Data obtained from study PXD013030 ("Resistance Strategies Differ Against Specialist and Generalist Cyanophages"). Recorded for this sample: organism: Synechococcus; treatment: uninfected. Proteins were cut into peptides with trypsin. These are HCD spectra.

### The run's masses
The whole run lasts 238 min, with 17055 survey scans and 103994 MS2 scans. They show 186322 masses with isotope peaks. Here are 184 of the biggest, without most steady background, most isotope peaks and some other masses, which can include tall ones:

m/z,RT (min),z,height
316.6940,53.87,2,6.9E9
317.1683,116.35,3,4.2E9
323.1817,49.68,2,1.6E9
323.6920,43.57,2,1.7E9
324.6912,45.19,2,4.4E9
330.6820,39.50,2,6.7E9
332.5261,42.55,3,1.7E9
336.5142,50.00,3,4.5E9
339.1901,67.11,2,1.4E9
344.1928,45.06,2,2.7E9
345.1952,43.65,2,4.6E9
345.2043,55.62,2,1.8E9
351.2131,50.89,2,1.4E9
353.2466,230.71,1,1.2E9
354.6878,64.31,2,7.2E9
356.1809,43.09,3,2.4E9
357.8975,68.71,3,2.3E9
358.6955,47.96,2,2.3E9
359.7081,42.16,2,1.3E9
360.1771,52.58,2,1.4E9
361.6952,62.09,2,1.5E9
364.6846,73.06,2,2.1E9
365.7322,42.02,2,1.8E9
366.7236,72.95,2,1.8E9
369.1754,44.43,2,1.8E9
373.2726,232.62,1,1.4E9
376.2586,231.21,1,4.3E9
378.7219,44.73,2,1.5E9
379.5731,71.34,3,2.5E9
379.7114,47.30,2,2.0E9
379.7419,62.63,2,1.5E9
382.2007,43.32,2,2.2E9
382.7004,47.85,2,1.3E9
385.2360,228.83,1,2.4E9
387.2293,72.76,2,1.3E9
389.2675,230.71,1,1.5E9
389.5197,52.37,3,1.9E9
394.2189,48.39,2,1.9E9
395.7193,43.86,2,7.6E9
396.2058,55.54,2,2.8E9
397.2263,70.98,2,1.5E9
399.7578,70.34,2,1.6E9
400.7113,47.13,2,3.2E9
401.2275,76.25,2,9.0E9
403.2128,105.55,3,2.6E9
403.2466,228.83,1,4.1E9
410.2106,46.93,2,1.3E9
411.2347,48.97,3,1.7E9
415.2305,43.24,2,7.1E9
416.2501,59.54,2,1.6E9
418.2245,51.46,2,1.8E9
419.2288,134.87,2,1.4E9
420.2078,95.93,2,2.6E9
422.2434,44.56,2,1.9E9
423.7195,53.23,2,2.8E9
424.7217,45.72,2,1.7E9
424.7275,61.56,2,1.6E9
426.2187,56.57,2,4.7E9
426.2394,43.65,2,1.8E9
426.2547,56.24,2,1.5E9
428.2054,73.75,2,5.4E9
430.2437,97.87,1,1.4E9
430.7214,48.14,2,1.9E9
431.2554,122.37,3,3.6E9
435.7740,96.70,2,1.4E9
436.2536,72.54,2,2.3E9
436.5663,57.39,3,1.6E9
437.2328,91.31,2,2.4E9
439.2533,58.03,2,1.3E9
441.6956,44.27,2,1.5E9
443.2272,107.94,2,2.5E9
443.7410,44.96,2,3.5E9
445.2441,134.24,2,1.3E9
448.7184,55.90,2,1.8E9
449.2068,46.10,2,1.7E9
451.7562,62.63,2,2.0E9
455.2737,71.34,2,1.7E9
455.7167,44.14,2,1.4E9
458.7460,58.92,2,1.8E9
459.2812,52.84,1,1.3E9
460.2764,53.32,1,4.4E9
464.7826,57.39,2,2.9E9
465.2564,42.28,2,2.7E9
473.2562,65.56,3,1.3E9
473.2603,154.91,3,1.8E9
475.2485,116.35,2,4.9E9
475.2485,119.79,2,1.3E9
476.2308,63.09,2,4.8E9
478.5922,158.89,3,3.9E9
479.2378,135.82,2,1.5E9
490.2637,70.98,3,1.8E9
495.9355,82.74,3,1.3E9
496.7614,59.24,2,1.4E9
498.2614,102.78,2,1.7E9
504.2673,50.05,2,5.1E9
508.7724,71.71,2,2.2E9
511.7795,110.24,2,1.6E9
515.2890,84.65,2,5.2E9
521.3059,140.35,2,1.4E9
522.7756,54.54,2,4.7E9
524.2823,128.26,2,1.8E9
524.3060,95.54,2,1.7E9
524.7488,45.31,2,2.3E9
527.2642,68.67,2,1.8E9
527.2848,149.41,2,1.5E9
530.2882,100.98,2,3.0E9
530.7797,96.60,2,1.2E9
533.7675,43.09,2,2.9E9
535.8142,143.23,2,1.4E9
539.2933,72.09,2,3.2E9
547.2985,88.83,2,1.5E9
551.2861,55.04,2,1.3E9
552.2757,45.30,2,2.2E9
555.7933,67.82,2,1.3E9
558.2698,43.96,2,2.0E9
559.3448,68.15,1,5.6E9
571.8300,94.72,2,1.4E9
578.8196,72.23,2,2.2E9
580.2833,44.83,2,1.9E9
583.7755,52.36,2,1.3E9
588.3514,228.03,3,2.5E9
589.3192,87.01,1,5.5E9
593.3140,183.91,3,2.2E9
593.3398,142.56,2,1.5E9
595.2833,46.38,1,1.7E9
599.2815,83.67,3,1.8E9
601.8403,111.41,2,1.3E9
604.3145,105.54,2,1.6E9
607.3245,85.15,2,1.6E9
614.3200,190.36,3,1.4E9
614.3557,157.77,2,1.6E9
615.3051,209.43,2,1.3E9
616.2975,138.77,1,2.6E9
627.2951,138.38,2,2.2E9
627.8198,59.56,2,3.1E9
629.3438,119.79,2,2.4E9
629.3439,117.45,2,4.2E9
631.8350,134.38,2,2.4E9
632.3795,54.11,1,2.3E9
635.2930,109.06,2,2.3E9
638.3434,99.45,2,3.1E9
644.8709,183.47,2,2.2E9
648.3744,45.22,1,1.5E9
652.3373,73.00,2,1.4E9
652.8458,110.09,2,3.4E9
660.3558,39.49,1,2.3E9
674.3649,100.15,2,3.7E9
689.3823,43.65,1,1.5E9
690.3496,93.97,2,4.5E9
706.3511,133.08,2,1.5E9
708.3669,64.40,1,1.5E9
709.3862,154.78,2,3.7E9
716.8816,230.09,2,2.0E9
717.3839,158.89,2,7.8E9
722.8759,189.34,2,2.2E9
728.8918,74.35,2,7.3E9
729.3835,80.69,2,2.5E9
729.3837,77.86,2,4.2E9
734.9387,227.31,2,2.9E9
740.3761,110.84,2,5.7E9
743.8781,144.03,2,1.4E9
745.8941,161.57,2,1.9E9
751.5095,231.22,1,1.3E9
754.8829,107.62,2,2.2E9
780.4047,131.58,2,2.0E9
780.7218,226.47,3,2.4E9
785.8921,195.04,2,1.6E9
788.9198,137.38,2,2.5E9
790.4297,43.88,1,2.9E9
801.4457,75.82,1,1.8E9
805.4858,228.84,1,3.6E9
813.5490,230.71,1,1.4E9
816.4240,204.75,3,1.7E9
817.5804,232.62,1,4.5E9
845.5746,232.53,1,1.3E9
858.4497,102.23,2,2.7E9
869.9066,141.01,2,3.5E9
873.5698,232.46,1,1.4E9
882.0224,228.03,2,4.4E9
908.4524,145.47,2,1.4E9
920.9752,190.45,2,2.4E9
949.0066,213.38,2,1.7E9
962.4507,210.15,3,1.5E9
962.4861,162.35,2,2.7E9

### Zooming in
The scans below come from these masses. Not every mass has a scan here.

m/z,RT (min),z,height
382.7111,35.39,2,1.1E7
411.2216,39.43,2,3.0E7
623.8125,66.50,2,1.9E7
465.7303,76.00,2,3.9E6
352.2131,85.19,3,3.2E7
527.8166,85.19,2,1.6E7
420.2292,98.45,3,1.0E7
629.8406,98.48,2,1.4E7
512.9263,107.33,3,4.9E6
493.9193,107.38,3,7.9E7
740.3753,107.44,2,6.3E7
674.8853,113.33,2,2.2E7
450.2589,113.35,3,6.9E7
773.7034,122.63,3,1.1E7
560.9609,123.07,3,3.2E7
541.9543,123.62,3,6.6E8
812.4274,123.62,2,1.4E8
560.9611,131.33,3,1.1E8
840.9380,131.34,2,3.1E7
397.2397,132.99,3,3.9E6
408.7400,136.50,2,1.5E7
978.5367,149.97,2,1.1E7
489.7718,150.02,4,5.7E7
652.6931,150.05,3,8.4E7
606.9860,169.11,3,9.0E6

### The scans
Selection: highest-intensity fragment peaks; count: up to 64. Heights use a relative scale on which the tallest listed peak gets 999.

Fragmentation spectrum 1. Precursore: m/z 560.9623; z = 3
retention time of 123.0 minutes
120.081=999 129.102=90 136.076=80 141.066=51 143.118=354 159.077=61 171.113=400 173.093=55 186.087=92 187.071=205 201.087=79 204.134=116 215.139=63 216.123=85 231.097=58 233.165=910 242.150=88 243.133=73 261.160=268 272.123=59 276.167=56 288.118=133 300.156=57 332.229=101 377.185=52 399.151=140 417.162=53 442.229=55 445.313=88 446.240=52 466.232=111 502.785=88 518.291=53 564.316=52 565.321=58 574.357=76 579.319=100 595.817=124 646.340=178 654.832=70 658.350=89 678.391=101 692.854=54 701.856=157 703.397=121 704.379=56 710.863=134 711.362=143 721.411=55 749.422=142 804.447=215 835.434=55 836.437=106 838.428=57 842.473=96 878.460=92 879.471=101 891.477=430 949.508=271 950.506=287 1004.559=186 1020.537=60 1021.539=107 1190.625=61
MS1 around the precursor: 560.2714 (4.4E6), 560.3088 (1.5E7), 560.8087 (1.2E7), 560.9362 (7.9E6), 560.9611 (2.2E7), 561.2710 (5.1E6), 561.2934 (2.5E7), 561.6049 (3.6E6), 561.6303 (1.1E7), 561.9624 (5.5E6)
Leading candidate: FLETGELSTEELKK(+57.02), probability 35% or FLETGELSTEELK(+57.02)K, probability 35%
The site of the modification is ambiguous.
Interpreted peaks (best match):
120.08,Imm-F
233.17,a2
891.48,y7
261.16,b2
804.45,y6
187.07,internal GE
1004.56,y8
646.34,y11²⁺
701.86,y12-H2O²⁺
711.36,y12²⁺ iso1
710.86,y12²⁺
288.12,internal ETG
595.82,y10²⁺
703.40,y5
204.13,y1
332.23,y2
445.31,y3
502.79,y8²⁺
574.36,y4
243.13,internal LE
215.14,internal LE-CO
159.08,internal TG
1190.63,y10
231.10,internal ET
300.16,internal GEL
417.16,internal ETGE
446.24,y7²⁺
141.07,internal TG-H2O

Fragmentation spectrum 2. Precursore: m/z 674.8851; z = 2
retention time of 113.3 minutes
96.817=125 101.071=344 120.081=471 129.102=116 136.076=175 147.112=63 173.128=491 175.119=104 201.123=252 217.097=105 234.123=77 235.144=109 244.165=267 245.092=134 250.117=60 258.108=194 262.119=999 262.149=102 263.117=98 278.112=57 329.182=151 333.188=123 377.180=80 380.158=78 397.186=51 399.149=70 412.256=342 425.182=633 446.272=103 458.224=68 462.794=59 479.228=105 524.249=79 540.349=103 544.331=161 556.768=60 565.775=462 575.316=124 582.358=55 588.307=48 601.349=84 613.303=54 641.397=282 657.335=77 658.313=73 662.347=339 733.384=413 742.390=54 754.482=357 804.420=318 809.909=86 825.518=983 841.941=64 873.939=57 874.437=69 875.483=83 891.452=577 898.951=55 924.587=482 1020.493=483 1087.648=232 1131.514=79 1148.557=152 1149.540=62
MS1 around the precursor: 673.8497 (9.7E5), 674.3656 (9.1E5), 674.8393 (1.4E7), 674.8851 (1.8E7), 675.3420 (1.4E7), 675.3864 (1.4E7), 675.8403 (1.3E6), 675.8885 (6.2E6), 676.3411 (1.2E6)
Leading candidate: FNYVALTKPAPK, probability 99%
Interpreted peaks:
262.12,b2
825.52,y8
425.18,b3
924.59,y9
120.08,Imm-F
754.48,y7
412.26,y4
641.40,y6
244.17,y2
1087.65,y10
136.08,Imm-Y
544.33,y10²⁺
245.09,b2-NH3
129.10,y1-H2O
540.35,y5
601.35,y11²⁺
377.18,internal NYV
524.25,b4
234.12,a2
147.11,y1
250.12,internal NY-CO
462.79,y9²⁺
278.11,internal NY
397.19,a3

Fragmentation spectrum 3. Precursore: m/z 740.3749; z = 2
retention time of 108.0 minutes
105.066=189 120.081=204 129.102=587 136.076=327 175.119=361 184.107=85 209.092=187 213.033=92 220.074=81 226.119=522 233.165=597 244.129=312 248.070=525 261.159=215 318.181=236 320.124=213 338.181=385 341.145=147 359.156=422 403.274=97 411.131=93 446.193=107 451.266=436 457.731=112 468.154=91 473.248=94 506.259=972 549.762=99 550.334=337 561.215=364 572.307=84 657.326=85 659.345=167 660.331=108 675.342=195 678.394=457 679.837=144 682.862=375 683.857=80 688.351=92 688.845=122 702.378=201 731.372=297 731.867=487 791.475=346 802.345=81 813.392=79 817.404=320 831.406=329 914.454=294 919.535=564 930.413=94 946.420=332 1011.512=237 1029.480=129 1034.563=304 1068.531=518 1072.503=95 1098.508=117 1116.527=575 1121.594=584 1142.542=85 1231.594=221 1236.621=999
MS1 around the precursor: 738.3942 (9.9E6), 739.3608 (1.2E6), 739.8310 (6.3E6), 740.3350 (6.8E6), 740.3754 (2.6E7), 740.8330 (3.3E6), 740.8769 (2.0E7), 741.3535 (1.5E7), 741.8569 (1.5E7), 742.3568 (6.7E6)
Leading candidate: DKDSDQLQVIYR, probability 99%
Interpreted peaks:
1236.62,y10
1121.59,y9
919.54,y7
226.12,b2-H2O
731.87,p-NH3²⁺
678.39,y5
451.27,y3
359.16,b3
338.18,y2
682.86,y11²⁺
561.22,b5
175.12,y1
791.48,y6
550.33,y4
136.08,Imm-Y
244.13,b2
1034.56,y8
731.37,p-H2O²⁺
341.15,b3-H2O
1029.48,b9
930.41,b8

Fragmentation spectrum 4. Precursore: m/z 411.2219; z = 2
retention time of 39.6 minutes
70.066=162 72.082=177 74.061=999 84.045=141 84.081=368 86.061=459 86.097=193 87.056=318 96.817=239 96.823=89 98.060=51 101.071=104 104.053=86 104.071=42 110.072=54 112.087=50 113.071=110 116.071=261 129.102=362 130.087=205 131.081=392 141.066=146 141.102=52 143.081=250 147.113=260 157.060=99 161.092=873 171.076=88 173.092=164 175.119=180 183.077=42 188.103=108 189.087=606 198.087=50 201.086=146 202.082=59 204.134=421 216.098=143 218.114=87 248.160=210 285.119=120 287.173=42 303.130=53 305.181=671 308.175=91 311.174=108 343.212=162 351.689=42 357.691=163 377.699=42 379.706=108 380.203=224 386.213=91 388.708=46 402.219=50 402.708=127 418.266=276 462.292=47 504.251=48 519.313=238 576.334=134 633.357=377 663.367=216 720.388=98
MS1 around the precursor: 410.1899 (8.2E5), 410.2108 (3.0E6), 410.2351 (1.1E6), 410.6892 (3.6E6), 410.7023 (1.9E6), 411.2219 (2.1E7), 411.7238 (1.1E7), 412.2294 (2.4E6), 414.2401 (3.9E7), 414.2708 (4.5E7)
Leading candidate: not identified

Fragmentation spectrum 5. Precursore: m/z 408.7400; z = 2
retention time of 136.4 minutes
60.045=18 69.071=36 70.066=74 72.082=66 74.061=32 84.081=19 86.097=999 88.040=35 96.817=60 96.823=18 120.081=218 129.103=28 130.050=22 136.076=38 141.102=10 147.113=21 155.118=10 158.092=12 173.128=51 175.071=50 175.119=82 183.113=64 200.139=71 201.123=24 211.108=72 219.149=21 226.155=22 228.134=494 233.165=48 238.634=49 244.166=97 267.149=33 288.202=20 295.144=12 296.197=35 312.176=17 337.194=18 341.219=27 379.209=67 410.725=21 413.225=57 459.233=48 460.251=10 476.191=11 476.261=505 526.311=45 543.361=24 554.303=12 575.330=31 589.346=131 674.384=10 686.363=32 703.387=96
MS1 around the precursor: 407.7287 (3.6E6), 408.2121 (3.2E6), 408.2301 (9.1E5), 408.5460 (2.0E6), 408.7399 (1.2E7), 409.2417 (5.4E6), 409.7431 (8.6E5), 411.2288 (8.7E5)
Leading candidate: INLPGFR, probability 98%
Interpreted peaks:
86.10,Imm-L/I
476.26,y4
228.13,b2
120.08,Imm-F
589.35,y5
703.39,y6
175.12,y1
70.07,Imm-P
211.11,b2-NH3
200.14,a2
379.21,y3
238.63,y4²⁺
459.23,y4-NH3
686.36,y6-NH3
341.22,b3
158.09,y1-NH3

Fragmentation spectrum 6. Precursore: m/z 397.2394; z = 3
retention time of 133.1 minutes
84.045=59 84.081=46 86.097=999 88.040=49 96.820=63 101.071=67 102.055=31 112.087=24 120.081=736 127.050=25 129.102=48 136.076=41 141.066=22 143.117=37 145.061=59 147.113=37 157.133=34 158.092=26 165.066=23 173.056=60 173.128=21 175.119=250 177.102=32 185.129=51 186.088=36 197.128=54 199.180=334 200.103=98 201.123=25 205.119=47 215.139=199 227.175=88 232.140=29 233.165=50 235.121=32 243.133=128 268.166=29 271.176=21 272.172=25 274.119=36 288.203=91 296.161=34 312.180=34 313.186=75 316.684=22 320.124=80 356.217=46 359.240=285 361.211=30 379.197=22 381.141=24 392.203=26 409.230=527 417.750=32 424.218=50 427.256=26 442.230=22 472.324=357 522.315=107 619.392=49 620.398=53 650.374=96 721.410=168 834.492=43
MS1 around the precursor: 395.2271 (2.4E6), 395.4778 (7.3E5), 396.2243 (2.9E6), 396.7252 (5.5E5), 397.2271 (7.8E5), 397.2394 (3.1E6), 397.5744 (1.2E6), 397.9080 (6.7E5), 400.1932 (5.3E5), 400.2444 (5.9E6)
Leading candidate: LLELAQIPHR, probability 99%
Interpreted peaks:
86.10,Imm-L/I
409.23,y3
199.18,a2
175.12,y1
215.14,internal LE-CO
721.41,y6
243.13,internal LE
522.32,y4
200.10,internal AQ
650.37,y5
227.18,b2
313.19,internal LAQ
101.07,Imm-Q
84.05,Imm-E-H2O
185.13,internal LA
205.12,y3²⁺
356.22,b3
834.49,y7
157.13,internal LA-CO
312.18,y2
235.12,internal PH
417.75,y7²⁺
102.06,Imm-E
361.21,y6²⁺
158.09,y1-NH3
427.26,internal LELA
392.20,y3-NH3
112.09,Imm-R-NH3
442.23,internal ELAQ

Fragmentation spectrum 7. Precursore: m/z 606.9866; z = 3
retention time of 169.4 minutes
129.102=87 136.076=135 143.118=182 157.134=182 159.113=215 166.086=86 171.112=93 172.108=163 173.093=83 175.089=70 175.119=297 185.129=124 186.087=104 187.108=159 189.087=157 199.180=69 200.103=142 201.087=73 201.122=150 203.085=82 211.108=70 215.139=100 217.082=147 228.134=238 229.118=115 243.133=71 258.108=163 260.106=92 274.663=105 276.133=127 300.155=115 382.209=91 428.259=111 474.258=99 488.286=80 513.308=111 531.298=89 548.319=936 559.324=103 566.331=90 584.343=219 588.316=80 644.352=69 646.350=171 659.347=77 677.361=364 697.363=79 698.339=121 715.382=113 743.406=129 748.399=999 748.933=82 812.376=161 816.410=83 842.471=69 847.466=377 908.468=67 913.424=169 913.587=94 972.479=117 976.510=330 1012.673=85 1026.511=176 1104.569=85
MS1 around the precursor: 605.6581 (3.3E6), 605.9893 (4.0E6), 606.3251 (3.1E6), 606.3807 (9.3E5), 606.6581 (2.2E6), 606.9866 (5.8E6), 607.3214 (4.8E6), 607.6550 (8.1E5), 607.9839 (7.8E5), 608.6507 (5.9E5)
Leading candidate: VQTAIAMQEVAEPYIR, probability 99%
Interpreted peaks:
748.40,y6
548.32,y4
847.47,y7
677.36,y5
976.51,y8
175.12,y1
228.13,b2
584.34,b6
157.13,internal AI-CO
143.12,internal VA-CO
258.11,internal QE
201.12,internal EV-CO
136.08,Imm-Y
185.13,internal AI
972.48,b9
300.16,internal EVA
229.12,internal EV
715.38,b7
513.31,b5
274.66,y4²⁺
171.11,internal VA
260.11,internal MQ
382.21,b4-H2O
566.33,b6-H2O
531.30,y4-NH3
1104.57,y9
173.09,internal TA
203.09,internal AM
659.35,y5-H2O
201.09,internal AE
175.09,internal AM-CO
211.11,b2-NH3

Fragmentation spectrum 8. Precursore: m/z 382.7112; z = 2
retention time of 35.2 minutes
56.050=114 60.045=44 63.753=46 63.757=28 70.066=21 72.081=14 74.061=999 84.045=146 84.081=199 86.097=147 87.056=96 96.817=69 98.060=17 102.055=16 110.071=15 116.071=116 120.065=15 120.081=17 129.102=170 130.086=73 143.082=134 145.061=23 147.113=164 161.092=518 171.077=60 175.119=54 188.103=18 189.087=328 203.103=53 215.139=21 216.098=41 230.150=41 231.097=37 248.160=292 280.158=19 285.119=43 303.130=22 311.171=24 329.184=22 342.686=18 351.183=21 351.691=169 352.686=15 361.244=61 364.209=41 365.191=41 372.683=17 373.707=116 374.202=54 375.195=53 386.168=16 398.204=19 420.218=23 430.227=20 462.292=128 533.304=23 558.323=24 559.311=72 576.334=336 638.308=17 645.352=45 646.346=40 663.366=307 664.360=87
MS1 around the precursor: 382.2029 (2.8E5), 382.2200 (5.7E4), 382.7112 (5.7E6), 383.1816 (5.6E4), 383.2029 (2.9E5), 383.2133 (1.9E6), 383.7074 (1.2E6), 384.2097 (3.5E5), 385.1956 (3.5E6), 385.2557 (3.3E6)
Leading candidate: TSNTITK, probability 99%
Interpreted peaks:
74.06,a1
161.09,a2
576.33,y5
189.09,b2
663.37,y6
248.16,y2
84.08,Imm-K-NH3
129.10,y1-H2O
147.11,y1
86.10,Imm-L/I
462.29,y4
373.71,p-H2O²⁺
87.06,Imm-N
130.09,y1-NH3
559.31,y5-NH3
361.24,y3
171.08,b2-H2O
645.35,y6-H2O
60.05,Imm-S
285.12,b3-H2O
216.10,internal NT
230.15,y2-H2O
646.35,y6-NH3
311.17,internal NTI-H2O
558.32,y5-H2O
329.18,internal NTI
303.13,b3
215.14,internal TI
430.23,internal NTIT
280.16,y5-NH3²⁺
188.10,internal NT-CO
386.17,b4-H2O

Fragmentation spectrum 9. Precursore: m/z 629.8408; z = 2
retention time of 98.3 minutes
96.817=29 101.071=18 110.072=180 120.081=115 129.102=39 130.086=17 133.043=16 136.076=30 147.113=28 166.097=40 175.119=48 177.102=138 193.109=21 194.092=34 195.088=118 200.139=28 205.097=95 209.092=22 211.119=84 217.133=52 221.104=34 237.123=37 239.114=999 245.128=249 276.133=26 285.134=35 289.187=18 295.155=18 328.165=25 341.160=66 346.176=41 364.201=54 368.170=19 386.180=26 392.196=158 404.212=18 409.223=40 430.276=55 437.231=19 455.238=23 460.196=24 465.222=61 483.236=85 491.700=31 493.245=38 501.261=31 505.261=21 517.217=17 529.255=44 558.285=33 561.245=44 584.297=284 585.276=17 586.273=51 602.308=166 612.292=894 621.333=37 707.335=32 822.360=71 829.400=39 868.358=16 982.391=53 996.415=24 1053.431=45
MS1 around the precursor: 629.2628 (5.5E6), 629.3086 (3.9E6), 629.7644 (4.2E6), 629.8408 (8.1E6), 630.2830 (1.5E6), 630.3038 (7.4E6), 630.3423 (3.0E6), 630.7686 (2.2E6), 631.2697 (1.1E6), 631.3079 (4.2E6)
Leading candidate: RSVEEIDAALR, probability 60%
Interpreted peaks:
430.28,y4
175.12,y1
829.40,b7
621.33,p-NH3²⁺

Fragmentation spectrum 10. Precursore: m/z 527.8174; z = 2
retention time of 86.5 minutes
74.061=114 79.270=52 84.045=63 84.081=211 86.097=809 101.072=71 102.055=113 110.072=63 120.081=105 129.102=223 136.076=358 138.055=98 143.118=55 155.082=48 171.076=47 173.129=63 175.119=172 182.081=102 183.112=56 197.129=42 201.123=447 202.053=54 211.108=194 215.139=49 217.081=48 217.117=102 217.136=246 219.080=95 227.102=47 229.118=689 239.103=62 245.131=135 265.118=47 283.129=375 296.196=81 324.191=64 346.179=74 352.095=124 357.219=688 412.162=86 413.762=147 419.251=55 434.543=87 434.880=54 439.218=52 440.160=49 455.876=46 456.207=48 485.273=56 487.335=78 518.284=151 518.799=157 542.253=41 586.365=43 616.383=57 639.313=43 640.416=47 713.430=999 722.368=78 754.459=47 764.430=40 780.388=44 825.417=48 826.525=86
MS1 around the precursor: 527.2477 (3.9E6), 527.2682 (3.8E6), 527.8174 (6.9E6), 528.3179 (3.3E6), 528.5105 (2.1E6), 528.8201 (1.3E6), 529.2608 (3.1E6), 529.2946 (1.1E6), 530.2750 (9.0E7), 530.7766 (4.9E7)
Leading candidate: EVIPEALKR, probability 99%
Interpreted peaks:
713.43,y6
86.10,Imm-L/I
229.12,b2
357.22,y6²⁺
201.12,a2
84.08,Imm-K-NH3
211.11,b2-H2O
175.12,y1
413.76,y7²⁺
102.06,a1
487.34,y4
324.19,b3-H2O
84.05,Imm-E-H2O
616.38,y5
227.10,internal PE

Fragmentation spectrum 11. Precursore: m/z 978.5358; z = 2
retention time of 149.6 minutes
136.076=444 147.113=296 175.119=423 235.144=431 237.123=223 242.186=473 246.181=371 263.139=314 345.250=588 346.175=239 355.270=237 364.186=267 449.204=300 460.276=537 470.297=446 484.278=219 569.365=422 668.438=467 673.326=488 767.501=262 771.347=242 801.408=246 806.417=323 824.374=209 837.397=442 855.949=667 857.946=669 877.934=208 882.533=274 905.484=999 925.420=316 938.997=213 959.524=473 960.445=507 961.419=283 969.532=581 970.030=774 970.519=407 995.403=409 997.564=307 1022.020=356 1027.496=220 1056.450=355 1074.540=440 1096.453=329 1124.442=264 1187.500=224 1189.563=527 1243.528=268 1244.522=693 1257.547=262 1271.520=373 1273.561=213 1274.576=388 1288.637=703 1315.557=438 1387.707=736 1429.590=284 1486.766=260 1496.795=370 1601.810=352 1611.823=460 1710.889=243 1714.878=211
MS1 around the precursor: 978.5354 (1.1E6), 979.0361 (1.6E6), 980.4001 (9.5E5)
Leading candidate: LKIDVVVDDERVDDVVK, probability 99%
Interpreted peaks:
905.48,b16²⁺
970.03,p-NH3²⁺
1387.71,y12
1288.64,y11
857.95,y15²⁺
855.95,b15²⁺
345.25,y3
969.53,p-H2O²⁺
460.28,y4
1189.56,y10
959.52,y8
242.19,b2
668.44,b6
1611.82,b14
470.30,b4
1074.54,y9
569.37,b5
246.18,y2
1496.80,b13
1601.81,y14
806.42,b14²⁺
997.56,b9
147.11,y1
882.53,b8
767.50,b7
1486.77,y13
801.41,y14²⁺
1710.89,b15
355.27,b3
1714.88,y15

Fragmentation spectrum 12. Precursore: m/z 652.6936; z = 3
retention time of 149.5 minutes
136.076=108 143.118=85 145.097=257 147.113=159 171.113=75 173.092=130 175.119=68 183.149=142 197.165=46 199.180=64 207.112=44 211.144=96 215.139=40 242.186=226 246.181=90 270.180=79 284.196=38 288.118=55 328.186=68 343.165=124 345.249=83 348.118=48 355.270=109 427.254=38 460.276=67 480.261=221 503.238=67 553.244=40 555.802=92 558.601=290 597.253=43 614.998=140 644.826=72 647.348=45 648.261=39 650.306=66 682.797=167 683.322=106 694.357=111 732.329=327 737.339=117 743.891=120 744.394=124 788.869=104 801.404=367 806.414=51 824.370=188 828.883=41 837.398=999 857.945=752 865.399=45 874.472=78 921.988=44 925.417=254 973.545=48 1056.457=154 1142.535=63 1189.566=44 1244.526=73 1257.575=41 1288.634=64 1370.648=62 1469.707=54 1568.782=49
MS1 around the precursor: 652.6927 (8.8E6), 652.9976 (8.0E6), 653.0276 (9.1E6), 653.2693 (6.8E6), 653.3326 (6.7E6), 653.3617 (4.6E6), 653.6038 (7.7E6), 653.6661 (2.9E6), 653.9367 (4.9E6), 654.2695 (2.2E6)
Same neutral mass as scan 11, at another charge and at about the same time. Recurring here: that scan's y1, y2, y3, y4, y10, y11, y14²⁺ and y15²⁺.
Leading candidate: LKIDVVVDDERVDDVVK, probability 99%
Interpreted peaks:
857.95,y15²⁺
801.40,y14²⁺
242.19,b2
480.26,y8²⁺
147.11,y1
615.00,y16³⁺
744.39,y13²⁺ iso1
743.89,y13²⁺
694.36,y12²⁺
355.27,b3
246.18,y2
345.25,y3
644.83,y11²⁺
328.19,internal IDV
460.28,y4
1288.63,y11
806.41,b14²⁺
1189.57,y10
921.99,y16²⁺
427.25,internal IDVV

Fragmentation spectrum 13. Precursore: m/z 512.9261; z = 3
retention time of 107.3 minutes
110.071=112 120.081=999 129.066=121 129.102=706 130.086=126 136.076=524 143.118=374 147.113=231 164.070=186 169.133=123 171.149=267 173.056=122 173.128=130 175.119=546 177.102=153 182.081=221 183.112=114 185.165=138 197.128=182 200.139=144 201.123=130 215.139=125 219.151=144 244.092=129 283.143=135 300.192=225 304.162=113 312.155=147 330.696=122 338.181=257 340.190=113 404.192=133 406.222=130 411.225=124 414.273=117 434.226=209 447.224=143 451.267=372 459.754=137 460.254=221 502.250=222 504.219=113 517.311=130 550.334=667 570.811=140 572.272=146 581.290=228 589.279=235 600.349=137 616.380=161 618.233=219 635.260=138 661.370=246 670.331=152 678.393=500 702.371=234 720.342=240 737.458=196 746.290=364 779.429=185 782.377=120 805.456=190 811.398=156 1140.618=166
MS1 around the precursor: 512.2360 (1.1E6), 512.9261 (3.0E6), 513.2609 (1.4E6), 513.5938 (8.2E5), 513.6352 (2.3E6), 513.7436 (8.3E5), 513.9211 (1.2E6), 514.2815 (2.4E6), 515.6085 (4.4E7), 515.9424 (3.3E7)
Relative to scan 3, the neutral mass is about 57.02 Da heavier. The peaks in common include that scan's y1, y2, y3, y4 and y5. Moved by the same mass: that scan's b5 to 618.23.
Leading candidate: (+57.02)-DKDSDQLQVIYR, probability 65% or DK(+57.02)DSDQLQVIYR, probability 10% or D(+57.02)KDSDQLQVIYR, probability 5%
The site of the modification is ambiguous.
Interpreted peaks (best match):
550.33,y4
175.12,y1
136.08,Imm-Y
678.39,y5
451.27,y3
746.29,b6
338.18,y2
661.37,y5-NH3
618.23,b5
283.14,b2-H2O
173.06,b1

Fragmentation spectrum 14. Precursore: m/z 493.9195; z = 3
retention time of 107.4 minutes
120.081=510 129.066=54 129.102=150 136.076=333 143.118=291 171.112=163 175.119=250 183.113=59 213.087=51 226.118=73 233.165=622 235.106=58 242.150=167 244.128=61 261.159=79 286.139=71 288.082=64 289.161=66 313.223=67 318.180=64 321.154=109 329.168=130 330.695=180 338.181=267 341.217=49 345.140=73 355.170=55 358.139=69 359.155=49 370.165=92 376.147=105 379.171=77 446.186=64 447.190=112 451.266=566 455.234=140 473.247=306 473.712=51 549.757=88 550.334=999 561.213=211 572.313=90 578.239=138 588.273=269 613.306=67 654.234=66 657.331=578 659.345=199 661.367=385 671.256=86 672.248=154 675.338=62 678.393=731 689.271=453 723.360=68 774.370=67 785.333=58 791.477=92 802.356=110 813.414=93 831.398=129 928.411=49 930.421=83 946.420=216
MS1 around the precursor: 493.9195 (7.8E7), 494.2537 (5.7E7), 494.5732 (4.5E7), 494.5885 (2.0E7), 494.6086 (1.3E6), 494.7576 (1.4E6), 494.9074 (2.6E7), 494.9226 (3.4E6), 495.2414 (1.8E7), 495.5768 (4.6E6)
Same neutral mass as scan 3, at another charge. The peaks in common include that scan's b5, b8, y1, y2, y3, y4, y5 and y6.
Leading candidate: DKDSDQLQVIYR, probability 99%
Interpreted peaks:
550.33,y4
678.39,y5
451.27,y3
689.27,b6
661.37,y5-NH3
136.08,Imm-Y
338.18,y2
175.12,y1
561.21,b5
242.15,internal QL
672.25,b6-NH3
802.36,b7
321.15,y2-NH3
791.48,y6
671.26,b6-H2O
930.42,b8
345.14,b6²⁺
226.12,b2-H2O
446.19,b4
244.13,b2
785.33,b7-NH3
359.16,b3
341.22,internal LQV

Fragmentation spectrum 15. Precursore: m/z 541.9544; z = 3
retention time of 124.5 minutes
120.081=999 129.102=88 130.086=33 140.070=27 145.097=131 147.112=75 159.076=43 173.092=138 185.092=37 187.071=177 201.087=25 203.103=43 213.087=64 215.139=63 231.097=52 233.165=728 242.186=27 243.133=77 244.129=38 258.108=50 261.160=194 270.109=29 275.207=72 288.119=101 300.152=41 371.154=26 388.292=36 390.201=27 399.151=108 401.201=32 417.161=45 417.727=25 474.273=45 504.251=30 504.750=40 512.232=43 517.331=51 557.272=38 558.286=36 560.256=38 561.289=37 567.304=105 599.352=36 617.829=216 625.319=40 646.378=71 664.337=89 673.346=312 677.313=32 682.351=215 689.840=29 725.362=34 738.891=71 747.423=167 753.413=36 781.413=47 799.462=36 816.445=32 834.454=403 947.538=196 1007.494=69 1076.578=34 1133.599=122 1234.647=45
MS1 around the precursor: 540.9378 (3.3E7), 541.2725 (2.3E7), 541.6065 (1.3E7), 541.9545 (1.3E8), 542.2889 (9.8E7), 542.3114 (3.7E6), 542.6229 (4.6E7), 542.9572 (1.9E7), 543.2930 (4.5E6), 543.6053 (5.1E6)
Leading candidate: FLETGELSTEELKK, probability 99%
Interpreted peaks:
120.08,Imm-F
233.17,a2
834.45,y7
673.35,y12-H2O²⁺
617.83,y11²⁺
682.35,y12²⁺
947.54,y8
261.16,b2
187.07,internal GE
747.42,y6
1133.60,y10
567.30,y10²⁺
288.12,internal ETG
129.10,y1-H2O
243.13,internal LE
147.11,y1
275.21,y2
738.89,y13²⁺
646.38,y5
213.09,internal ET-H2O
215.14,internal LE-CO
231.10,internal ET
517.33,y4
417.16,internal ETGE
474.27,y8²⁺
1234.65,y11
203.10,internal ET-CO
159.08,internal TG
388.29,y3
1076.58,y9
130.09,y1-NH3
816.45,y7-H2O
677.31,b6
401.20,internal LETG
270.11,internal ETG-H2O
390.20,b3
242.19,internal LK
417.73,y7²⁺

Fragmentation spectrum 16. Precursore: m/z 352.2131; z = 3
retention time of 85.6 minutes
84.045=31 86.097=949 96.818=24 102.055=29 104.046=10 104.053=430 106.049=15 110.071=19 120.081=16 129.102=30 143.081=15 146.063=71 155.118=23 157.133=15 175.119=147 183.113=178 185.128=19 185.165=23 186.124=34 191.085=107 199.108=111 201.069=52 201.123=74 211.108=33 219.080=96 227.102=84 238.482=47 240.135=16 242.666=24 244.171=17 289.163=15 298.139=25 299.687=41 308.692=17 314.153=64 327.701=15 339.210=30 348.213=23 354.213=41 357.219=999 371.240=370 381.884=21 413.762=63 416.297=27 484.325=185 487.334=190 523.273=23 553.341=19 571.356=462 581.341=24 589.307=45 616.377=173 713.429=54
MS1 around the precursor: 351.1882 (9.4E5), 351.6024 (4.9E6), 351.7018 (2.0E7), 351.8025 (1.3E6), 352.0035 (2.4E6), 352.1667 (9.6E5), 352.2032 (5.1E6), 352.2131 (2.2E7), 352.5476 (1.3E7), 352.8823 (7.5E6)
The same neutral mass as scan 10, at another charge. Shared peaks include that scan's y1, y4, y5, y6, y6²⁺ and y7²⁺.
Leading candidate: EVIPEALKR, probability 99%
Interpreted peaks:
357.22,y6²⁺
86.10,Imm-L/I
487.33,y4
616.38,y5
175.12,y1
199.11,internal PE-CO
227.10,internal PE
201.12,a2
413.76,y7²⁺
713.43,y6
238.48,y6³⁺
299.69,y5-H2O²⁺
211.11,b2-H2O
84.05,Imm-E-H2O
102.06,a1
416.30,y3
298.14,internal PEA
348.21,y6-H2O²⁺
185.13,internal AL
244.17,y4²⁺
308.69,y5²⁺
157.13,internal AL-CO

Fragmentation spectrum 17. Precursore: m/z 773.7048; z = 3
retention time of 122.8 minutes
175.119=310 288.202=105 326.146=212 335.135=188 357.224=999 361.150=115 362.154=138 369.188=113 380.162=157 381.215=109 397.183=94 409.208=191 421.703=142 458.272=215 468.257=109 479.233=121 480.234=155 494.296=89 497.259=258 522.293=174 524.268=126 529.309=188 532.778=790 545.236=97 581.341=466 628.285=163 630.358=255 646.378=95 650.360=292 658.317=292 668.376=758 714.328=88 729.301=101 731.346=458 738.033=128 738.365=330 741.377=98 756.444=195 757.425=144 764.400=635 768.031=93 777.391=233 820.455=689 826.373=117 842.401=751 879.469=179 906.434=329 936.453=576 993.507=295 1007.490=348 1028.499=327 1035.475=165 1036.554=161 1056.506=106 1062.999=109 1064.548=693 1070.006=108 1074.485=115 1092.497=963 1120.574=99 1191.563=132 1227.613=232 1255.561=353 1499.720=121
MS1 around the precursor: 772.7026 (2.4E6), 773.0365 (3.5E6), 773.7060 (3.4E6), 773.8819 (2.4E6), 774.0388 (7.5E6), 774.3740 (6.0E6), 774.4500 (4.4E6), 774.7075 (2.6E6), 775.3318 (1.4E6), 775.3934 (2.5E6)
Leading candidate: none found

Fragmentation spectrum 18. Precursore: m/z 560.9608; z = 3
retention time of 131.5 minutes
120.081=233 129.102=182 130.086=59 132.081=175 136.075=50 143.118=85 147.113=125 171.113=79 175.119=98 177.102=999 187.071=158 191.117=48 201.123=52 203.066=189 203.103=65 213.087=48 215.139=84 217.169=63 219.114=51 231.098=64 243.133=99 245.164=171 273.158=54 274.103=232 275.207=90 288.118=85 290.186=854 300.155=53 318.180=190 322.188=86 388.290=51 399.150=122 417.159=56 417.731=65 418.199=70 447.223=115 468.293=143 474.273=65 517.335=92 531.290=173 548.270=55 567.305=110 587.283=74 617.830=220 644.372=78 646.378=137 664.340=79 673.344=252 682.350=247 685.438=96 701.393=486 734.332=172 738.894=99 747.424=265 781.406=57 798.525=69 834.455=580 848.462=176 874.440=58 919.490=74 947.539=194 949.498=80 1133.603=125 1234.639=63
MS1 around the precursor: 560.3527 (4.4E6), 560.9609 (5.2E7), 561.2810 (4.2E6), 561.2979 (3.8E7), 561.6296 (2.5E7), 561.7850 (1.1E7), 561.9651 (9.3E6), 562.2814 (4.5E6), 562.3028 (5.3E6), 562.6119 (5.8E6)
Relative to scan 15, the neutral mass is about 57.02 Da heavier. Shared peaks include that scan's y8, y8²⁺, y10, y10²⁺, y11, y11²⁺, y12²⁺ and y13²⁺. Shifted by that mass: that scan's b2 to 318.18, b3 to 447.22, b6 to 734.33.
Leading candidate: (+57.02)-FLETGELSTEELKK, probability 85%
Interpreted peaks:
177.10,a1
290.19,a2
834.46,y7
747.42,y6
673.34,y12-H2O²⁺
682.35,y12²⁺
120.08,Imm-F
617.83,y11²⁺
947.54,y8
318.18,b2
129.10,y1-H2O
734.33,b6
187.07,internal GE
646.38,y5
1133.60,y10
147.11,y1
447.22,b3
567.31,y10²⁺
738.89,y13²⁺
243.13,internal LE
517.34,y4
275.21,y2
288.12,internal ETG
215.14,internal LE-CO
587.28,b5-H2O
474.27,y8²⁺
203.10,internal ET-CO
417.73,y7²⁺
231.10,internal ET
1234.64,y11
130.09,y1-NH3
417.16,internal ETGE
548.27,b4
300.16,internal GEL
201.12,internal LS
388.29,y3
213.09,internal ET-H2O

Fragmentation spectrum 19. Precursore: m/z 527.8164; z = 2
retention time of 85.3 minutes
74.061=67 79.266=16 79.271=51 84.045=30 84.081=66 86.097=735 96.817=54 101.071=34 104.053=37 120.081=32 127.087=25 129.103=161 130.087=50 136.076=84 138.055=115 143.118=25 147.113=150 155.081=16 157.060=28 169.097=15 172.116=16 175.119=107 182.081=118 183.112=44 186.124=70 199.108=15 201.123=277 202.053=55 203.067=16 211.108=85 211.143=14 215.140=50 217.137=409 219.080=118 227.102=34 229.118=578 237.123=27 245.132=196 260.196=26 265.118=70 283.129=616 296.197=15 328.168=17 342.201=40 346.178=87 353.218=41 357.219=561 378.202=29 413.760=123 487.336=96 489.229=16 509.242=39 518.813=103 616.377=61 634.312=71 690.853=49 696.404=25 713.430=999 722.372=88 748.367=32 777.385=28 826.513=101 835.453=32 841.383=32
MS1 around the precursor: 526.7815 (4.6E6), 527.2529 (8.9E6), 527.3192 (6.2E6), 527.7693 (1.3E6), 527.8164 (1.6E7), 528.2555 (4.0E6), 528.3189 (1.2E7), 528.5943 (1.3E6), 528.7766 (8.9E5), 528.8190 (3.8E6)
Same neutral mass as scan 16, in a different charge state and at about the same time. Shared peaks include that scan's y1, y4, y5, y6, y6²⁺ and y7²⁺.
Leading candidate: EVIPEALKR, probability 99%
Interpreted peaks:
713.43,y6
86.10,Imm-L/I
229.12,b2
357.22,y6²⁺
201.12,a2
413.76,y7²⁺
175.12,y1
518.81,p-H2O²⁺
826.51,y7
487.34,y4
211.11,b2-H2O
84.08,Imm-K-NH3
616.38,y5
342.20,b3
227.10,internal PE
84.05,Imm-E-H2O
696.40,y6-NH3
199.11,internal PE-CO
211.14,internal IP

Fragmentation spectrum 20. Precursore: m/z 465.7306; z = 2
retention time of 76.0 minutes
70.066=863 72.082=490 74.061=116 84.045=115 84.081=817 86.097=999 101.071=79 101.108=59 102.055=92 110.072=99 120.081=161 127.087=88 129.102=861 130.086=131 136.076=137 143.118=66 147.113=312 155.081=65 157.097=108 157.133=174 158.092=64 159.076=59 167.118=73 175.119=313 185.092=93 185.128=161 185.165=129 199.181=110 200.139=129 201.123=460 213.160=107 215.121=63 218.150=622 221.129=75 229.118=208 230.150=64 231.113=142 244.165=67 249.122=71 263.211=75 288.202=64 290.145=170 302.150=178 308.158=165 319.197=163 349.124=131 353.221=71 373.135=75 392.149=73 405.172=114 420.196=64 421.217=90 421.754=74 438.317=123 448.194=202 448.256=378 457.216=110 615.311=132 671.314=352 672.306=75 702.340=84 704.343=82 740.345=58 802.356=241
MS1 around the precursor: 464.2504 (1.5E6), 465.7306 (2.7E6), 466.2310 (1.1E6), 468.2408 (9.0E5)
Leading candidate: DLSPIN(+0.98)DR, probability 70%
Interpreted peaks:
86.10,Imm-L/I
70.07,Imm-P
201.12,a2
175.12,y1
229.12,b2
290.15,y2
308.16,y5²⁺
615.31,y5
405.17,y3
457.22,p-NH3²⁺
702.34,y6
158.09,y1-NH3

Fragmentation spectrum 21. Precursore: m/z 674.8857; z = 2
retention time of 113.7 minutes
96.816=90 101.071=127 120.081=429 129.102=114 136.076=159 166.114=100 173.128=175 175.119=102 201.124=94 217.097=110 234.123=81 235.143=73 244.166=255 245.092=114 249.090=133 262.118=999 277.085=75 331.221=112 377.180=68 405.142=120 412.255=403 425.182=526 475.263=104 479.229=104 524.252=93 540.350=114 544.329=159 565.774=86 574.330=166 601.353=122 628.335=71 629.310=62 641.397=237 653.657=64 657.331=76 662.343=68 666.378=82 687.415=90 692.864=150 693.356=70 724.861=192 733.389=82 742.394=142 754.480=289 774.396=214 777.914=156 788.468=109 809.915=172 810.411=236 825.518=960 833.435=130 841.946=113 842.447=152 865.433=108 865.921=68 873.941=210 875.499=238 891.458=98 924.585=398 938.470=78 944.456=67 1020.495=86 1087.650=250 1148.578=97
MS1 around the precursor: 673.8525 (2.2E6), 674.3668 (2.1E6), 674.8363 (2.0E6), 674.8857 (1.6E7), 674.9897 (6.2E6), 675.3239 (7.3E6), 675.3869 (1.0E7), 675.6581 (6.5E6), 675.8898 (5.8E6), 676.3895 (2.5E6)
The same precursor as scan 2 and at about the same time. Recurring here: scan 2's y5, y6, y7, y8, y9, y10, y10²⁺ and y11²⁺.
Leading candidate: FNYVALTKPAPK, probability 99%
Interpreted peaks:
262.12,b2
825.52,y8
425.18,b3
120.08,Imm-F
412.26,y4
924.59,y9
754.48,y7
244.17,y2
1087.65,y10
641.40,y6
544.33,y10²⁺
136.08,Imm-Y
601.35,y11²⁺
129.10,y1-H2O
540.35,y5
245.09,b2-NH3
524.25,b4
234.12,a2
377.18,internal NYV

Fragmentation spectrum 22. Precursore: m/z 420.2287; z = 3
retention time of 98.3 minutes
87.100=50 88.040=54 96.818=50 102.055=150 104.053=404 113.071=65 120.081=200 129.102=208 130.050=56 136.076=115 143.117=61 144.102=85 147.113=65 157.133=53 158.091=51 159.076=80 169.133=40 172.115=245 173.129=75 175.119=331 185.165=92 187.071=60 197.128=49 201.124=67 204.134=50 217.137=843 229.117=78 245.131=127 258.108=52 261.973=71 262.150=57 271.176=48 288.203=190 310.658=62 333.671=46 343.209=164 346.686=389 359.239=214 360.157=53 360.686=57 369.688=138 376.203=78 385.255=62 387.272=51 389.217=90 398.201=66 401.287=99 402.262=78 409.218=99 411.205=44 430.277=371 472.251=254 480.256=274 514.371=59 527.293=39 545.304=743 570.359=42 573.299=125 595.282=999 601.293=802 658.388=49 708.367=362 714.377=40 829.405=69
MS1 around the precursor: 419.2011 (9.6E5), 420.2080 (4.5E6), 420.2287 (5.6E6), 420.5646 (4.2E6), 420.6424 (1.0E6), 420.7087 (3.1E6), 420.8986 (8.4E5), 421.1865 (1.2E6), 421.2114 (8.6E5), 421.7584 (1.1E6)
Leading candidate: RSVEEIDAALR, probability 99%
Interpreted peaks:
601.29,b5
545.30,y5
430.28,y4
175.12,y1
472.25,b4
359.24,y3
288.20,y2
343.21,b3
102.06,Imm-E
573.30,a5
829.41,b7
88.04,Imm-D
258.11,internal DAA
158.09,y1-NH3
658.39,y6
271.18,y2-NH3
714.38,b6
527.29,y5-H2O
Looks chimeric with: MLDAFSR (2+), giving b2 245.13, y2 262.15, b3 360.16, y3 409.22, y4 480.26, y5 595.28, y6 708.37

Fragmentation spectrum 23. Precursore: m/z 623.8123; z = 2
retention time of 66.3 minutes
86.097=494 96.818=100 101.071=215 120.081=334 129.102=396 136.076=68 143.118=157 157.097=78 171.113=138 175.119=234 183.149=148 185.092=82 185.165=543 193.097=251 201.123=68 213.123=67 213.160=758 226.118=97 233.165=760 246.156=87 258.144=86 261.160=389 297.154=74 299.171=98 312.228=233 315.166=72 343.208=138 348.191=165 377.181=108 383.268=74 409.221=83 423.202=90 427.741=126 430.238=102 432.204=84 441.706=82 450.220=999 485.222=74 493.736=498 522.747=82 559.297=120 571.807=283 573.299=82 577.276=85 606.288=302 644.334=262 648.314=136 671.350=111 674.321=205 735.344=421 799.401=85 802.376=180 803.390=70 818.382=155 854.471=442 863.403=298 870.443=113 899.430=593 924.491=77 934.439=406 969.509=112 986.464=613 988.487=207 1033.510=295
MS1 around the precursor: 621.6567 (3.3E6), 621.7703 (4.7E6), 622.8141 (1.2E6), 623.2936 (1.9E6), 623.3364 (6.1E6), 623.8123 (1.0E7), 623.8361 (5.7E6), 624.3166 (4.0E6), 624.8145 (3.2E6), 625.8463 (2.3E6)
Leading candidate: FISPQDNQAAR, probability 99%
Interpreted peaks:
450.22,y8²⁺
233.17,a2
986.46,y9
899.43,y8
493.74,y9²⁺
86.10,Imm-L/I
261.16,b2
120.08,Imm-F
175.12,y1
101.07,Imm-Q
674.32,y6
802.38,b7
348.19,b3
559.30,y5
226.12,internal PQ
246.16,y2
185.09,internal SP
441.71,y8-NH3²⁺
573.30,b5
157.10,internal SP-CO
485.22,y9-NH3²⁺
201.12,internal IS
Looks chimeric with: LVVAQSAM(+15.99)SPAR (2+), giving b2 213.16, b3 312.23, y3 343.21, b4 383.27, y4 430.24, y5 577.28, y6 648.31, y7 735.34, y8 863.40, y9 934.44, y10 1033.51

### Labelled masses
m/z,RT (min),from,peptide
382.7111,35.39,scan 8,TSNTITK
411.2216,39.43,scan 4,unlabelled
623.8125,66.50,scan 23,FISPQDNQAAR
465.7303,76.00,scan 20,DLSPIN(+0.98)DR (uncertain)
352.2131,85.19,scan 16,EVIPEALKR
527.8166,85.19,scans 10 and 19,EVIPEALKR
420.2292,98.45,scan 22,RSVEEIDAALR
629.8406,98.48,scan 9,RSVEEIDAALR (uncertain)
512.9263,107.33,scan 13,(+57.02)-DKDSDQLQVIYR (uncertain)
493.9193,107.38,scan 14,DKDSDQLQVIYR
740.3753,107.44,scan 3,DKDSDQLQVIYR
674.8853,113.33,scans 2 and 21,FNYVALTKPAPK
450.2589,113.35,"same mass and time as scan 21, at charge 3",FNYVALTKPAPK
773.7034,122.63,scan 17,unlabelled
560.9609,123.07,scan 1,FLETGELSTEELKK(+57.02) (only a guess)
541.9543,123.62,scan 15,FLETGELSTEELKK
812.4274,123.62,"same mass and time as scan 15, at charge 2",FLETGELSTEELKK
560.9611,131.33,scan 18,(+57.02)-FLETGELSTEELKK
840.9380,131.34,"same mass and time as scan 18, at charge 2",(+57.02)-FLETGELSTEELKK
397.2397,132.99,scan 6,LLELAQIPHR
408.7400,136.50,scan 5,INLPGFR
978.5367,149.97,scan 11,LKIDVVVDDERVDDVVK
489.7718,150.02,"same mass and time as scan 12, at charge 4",LKIDVVVDDERVDDVVK
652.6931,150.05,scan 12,LKIDVVVDDERVDDVVK
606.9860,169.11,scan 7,VQTAIAMQEVAEPYIR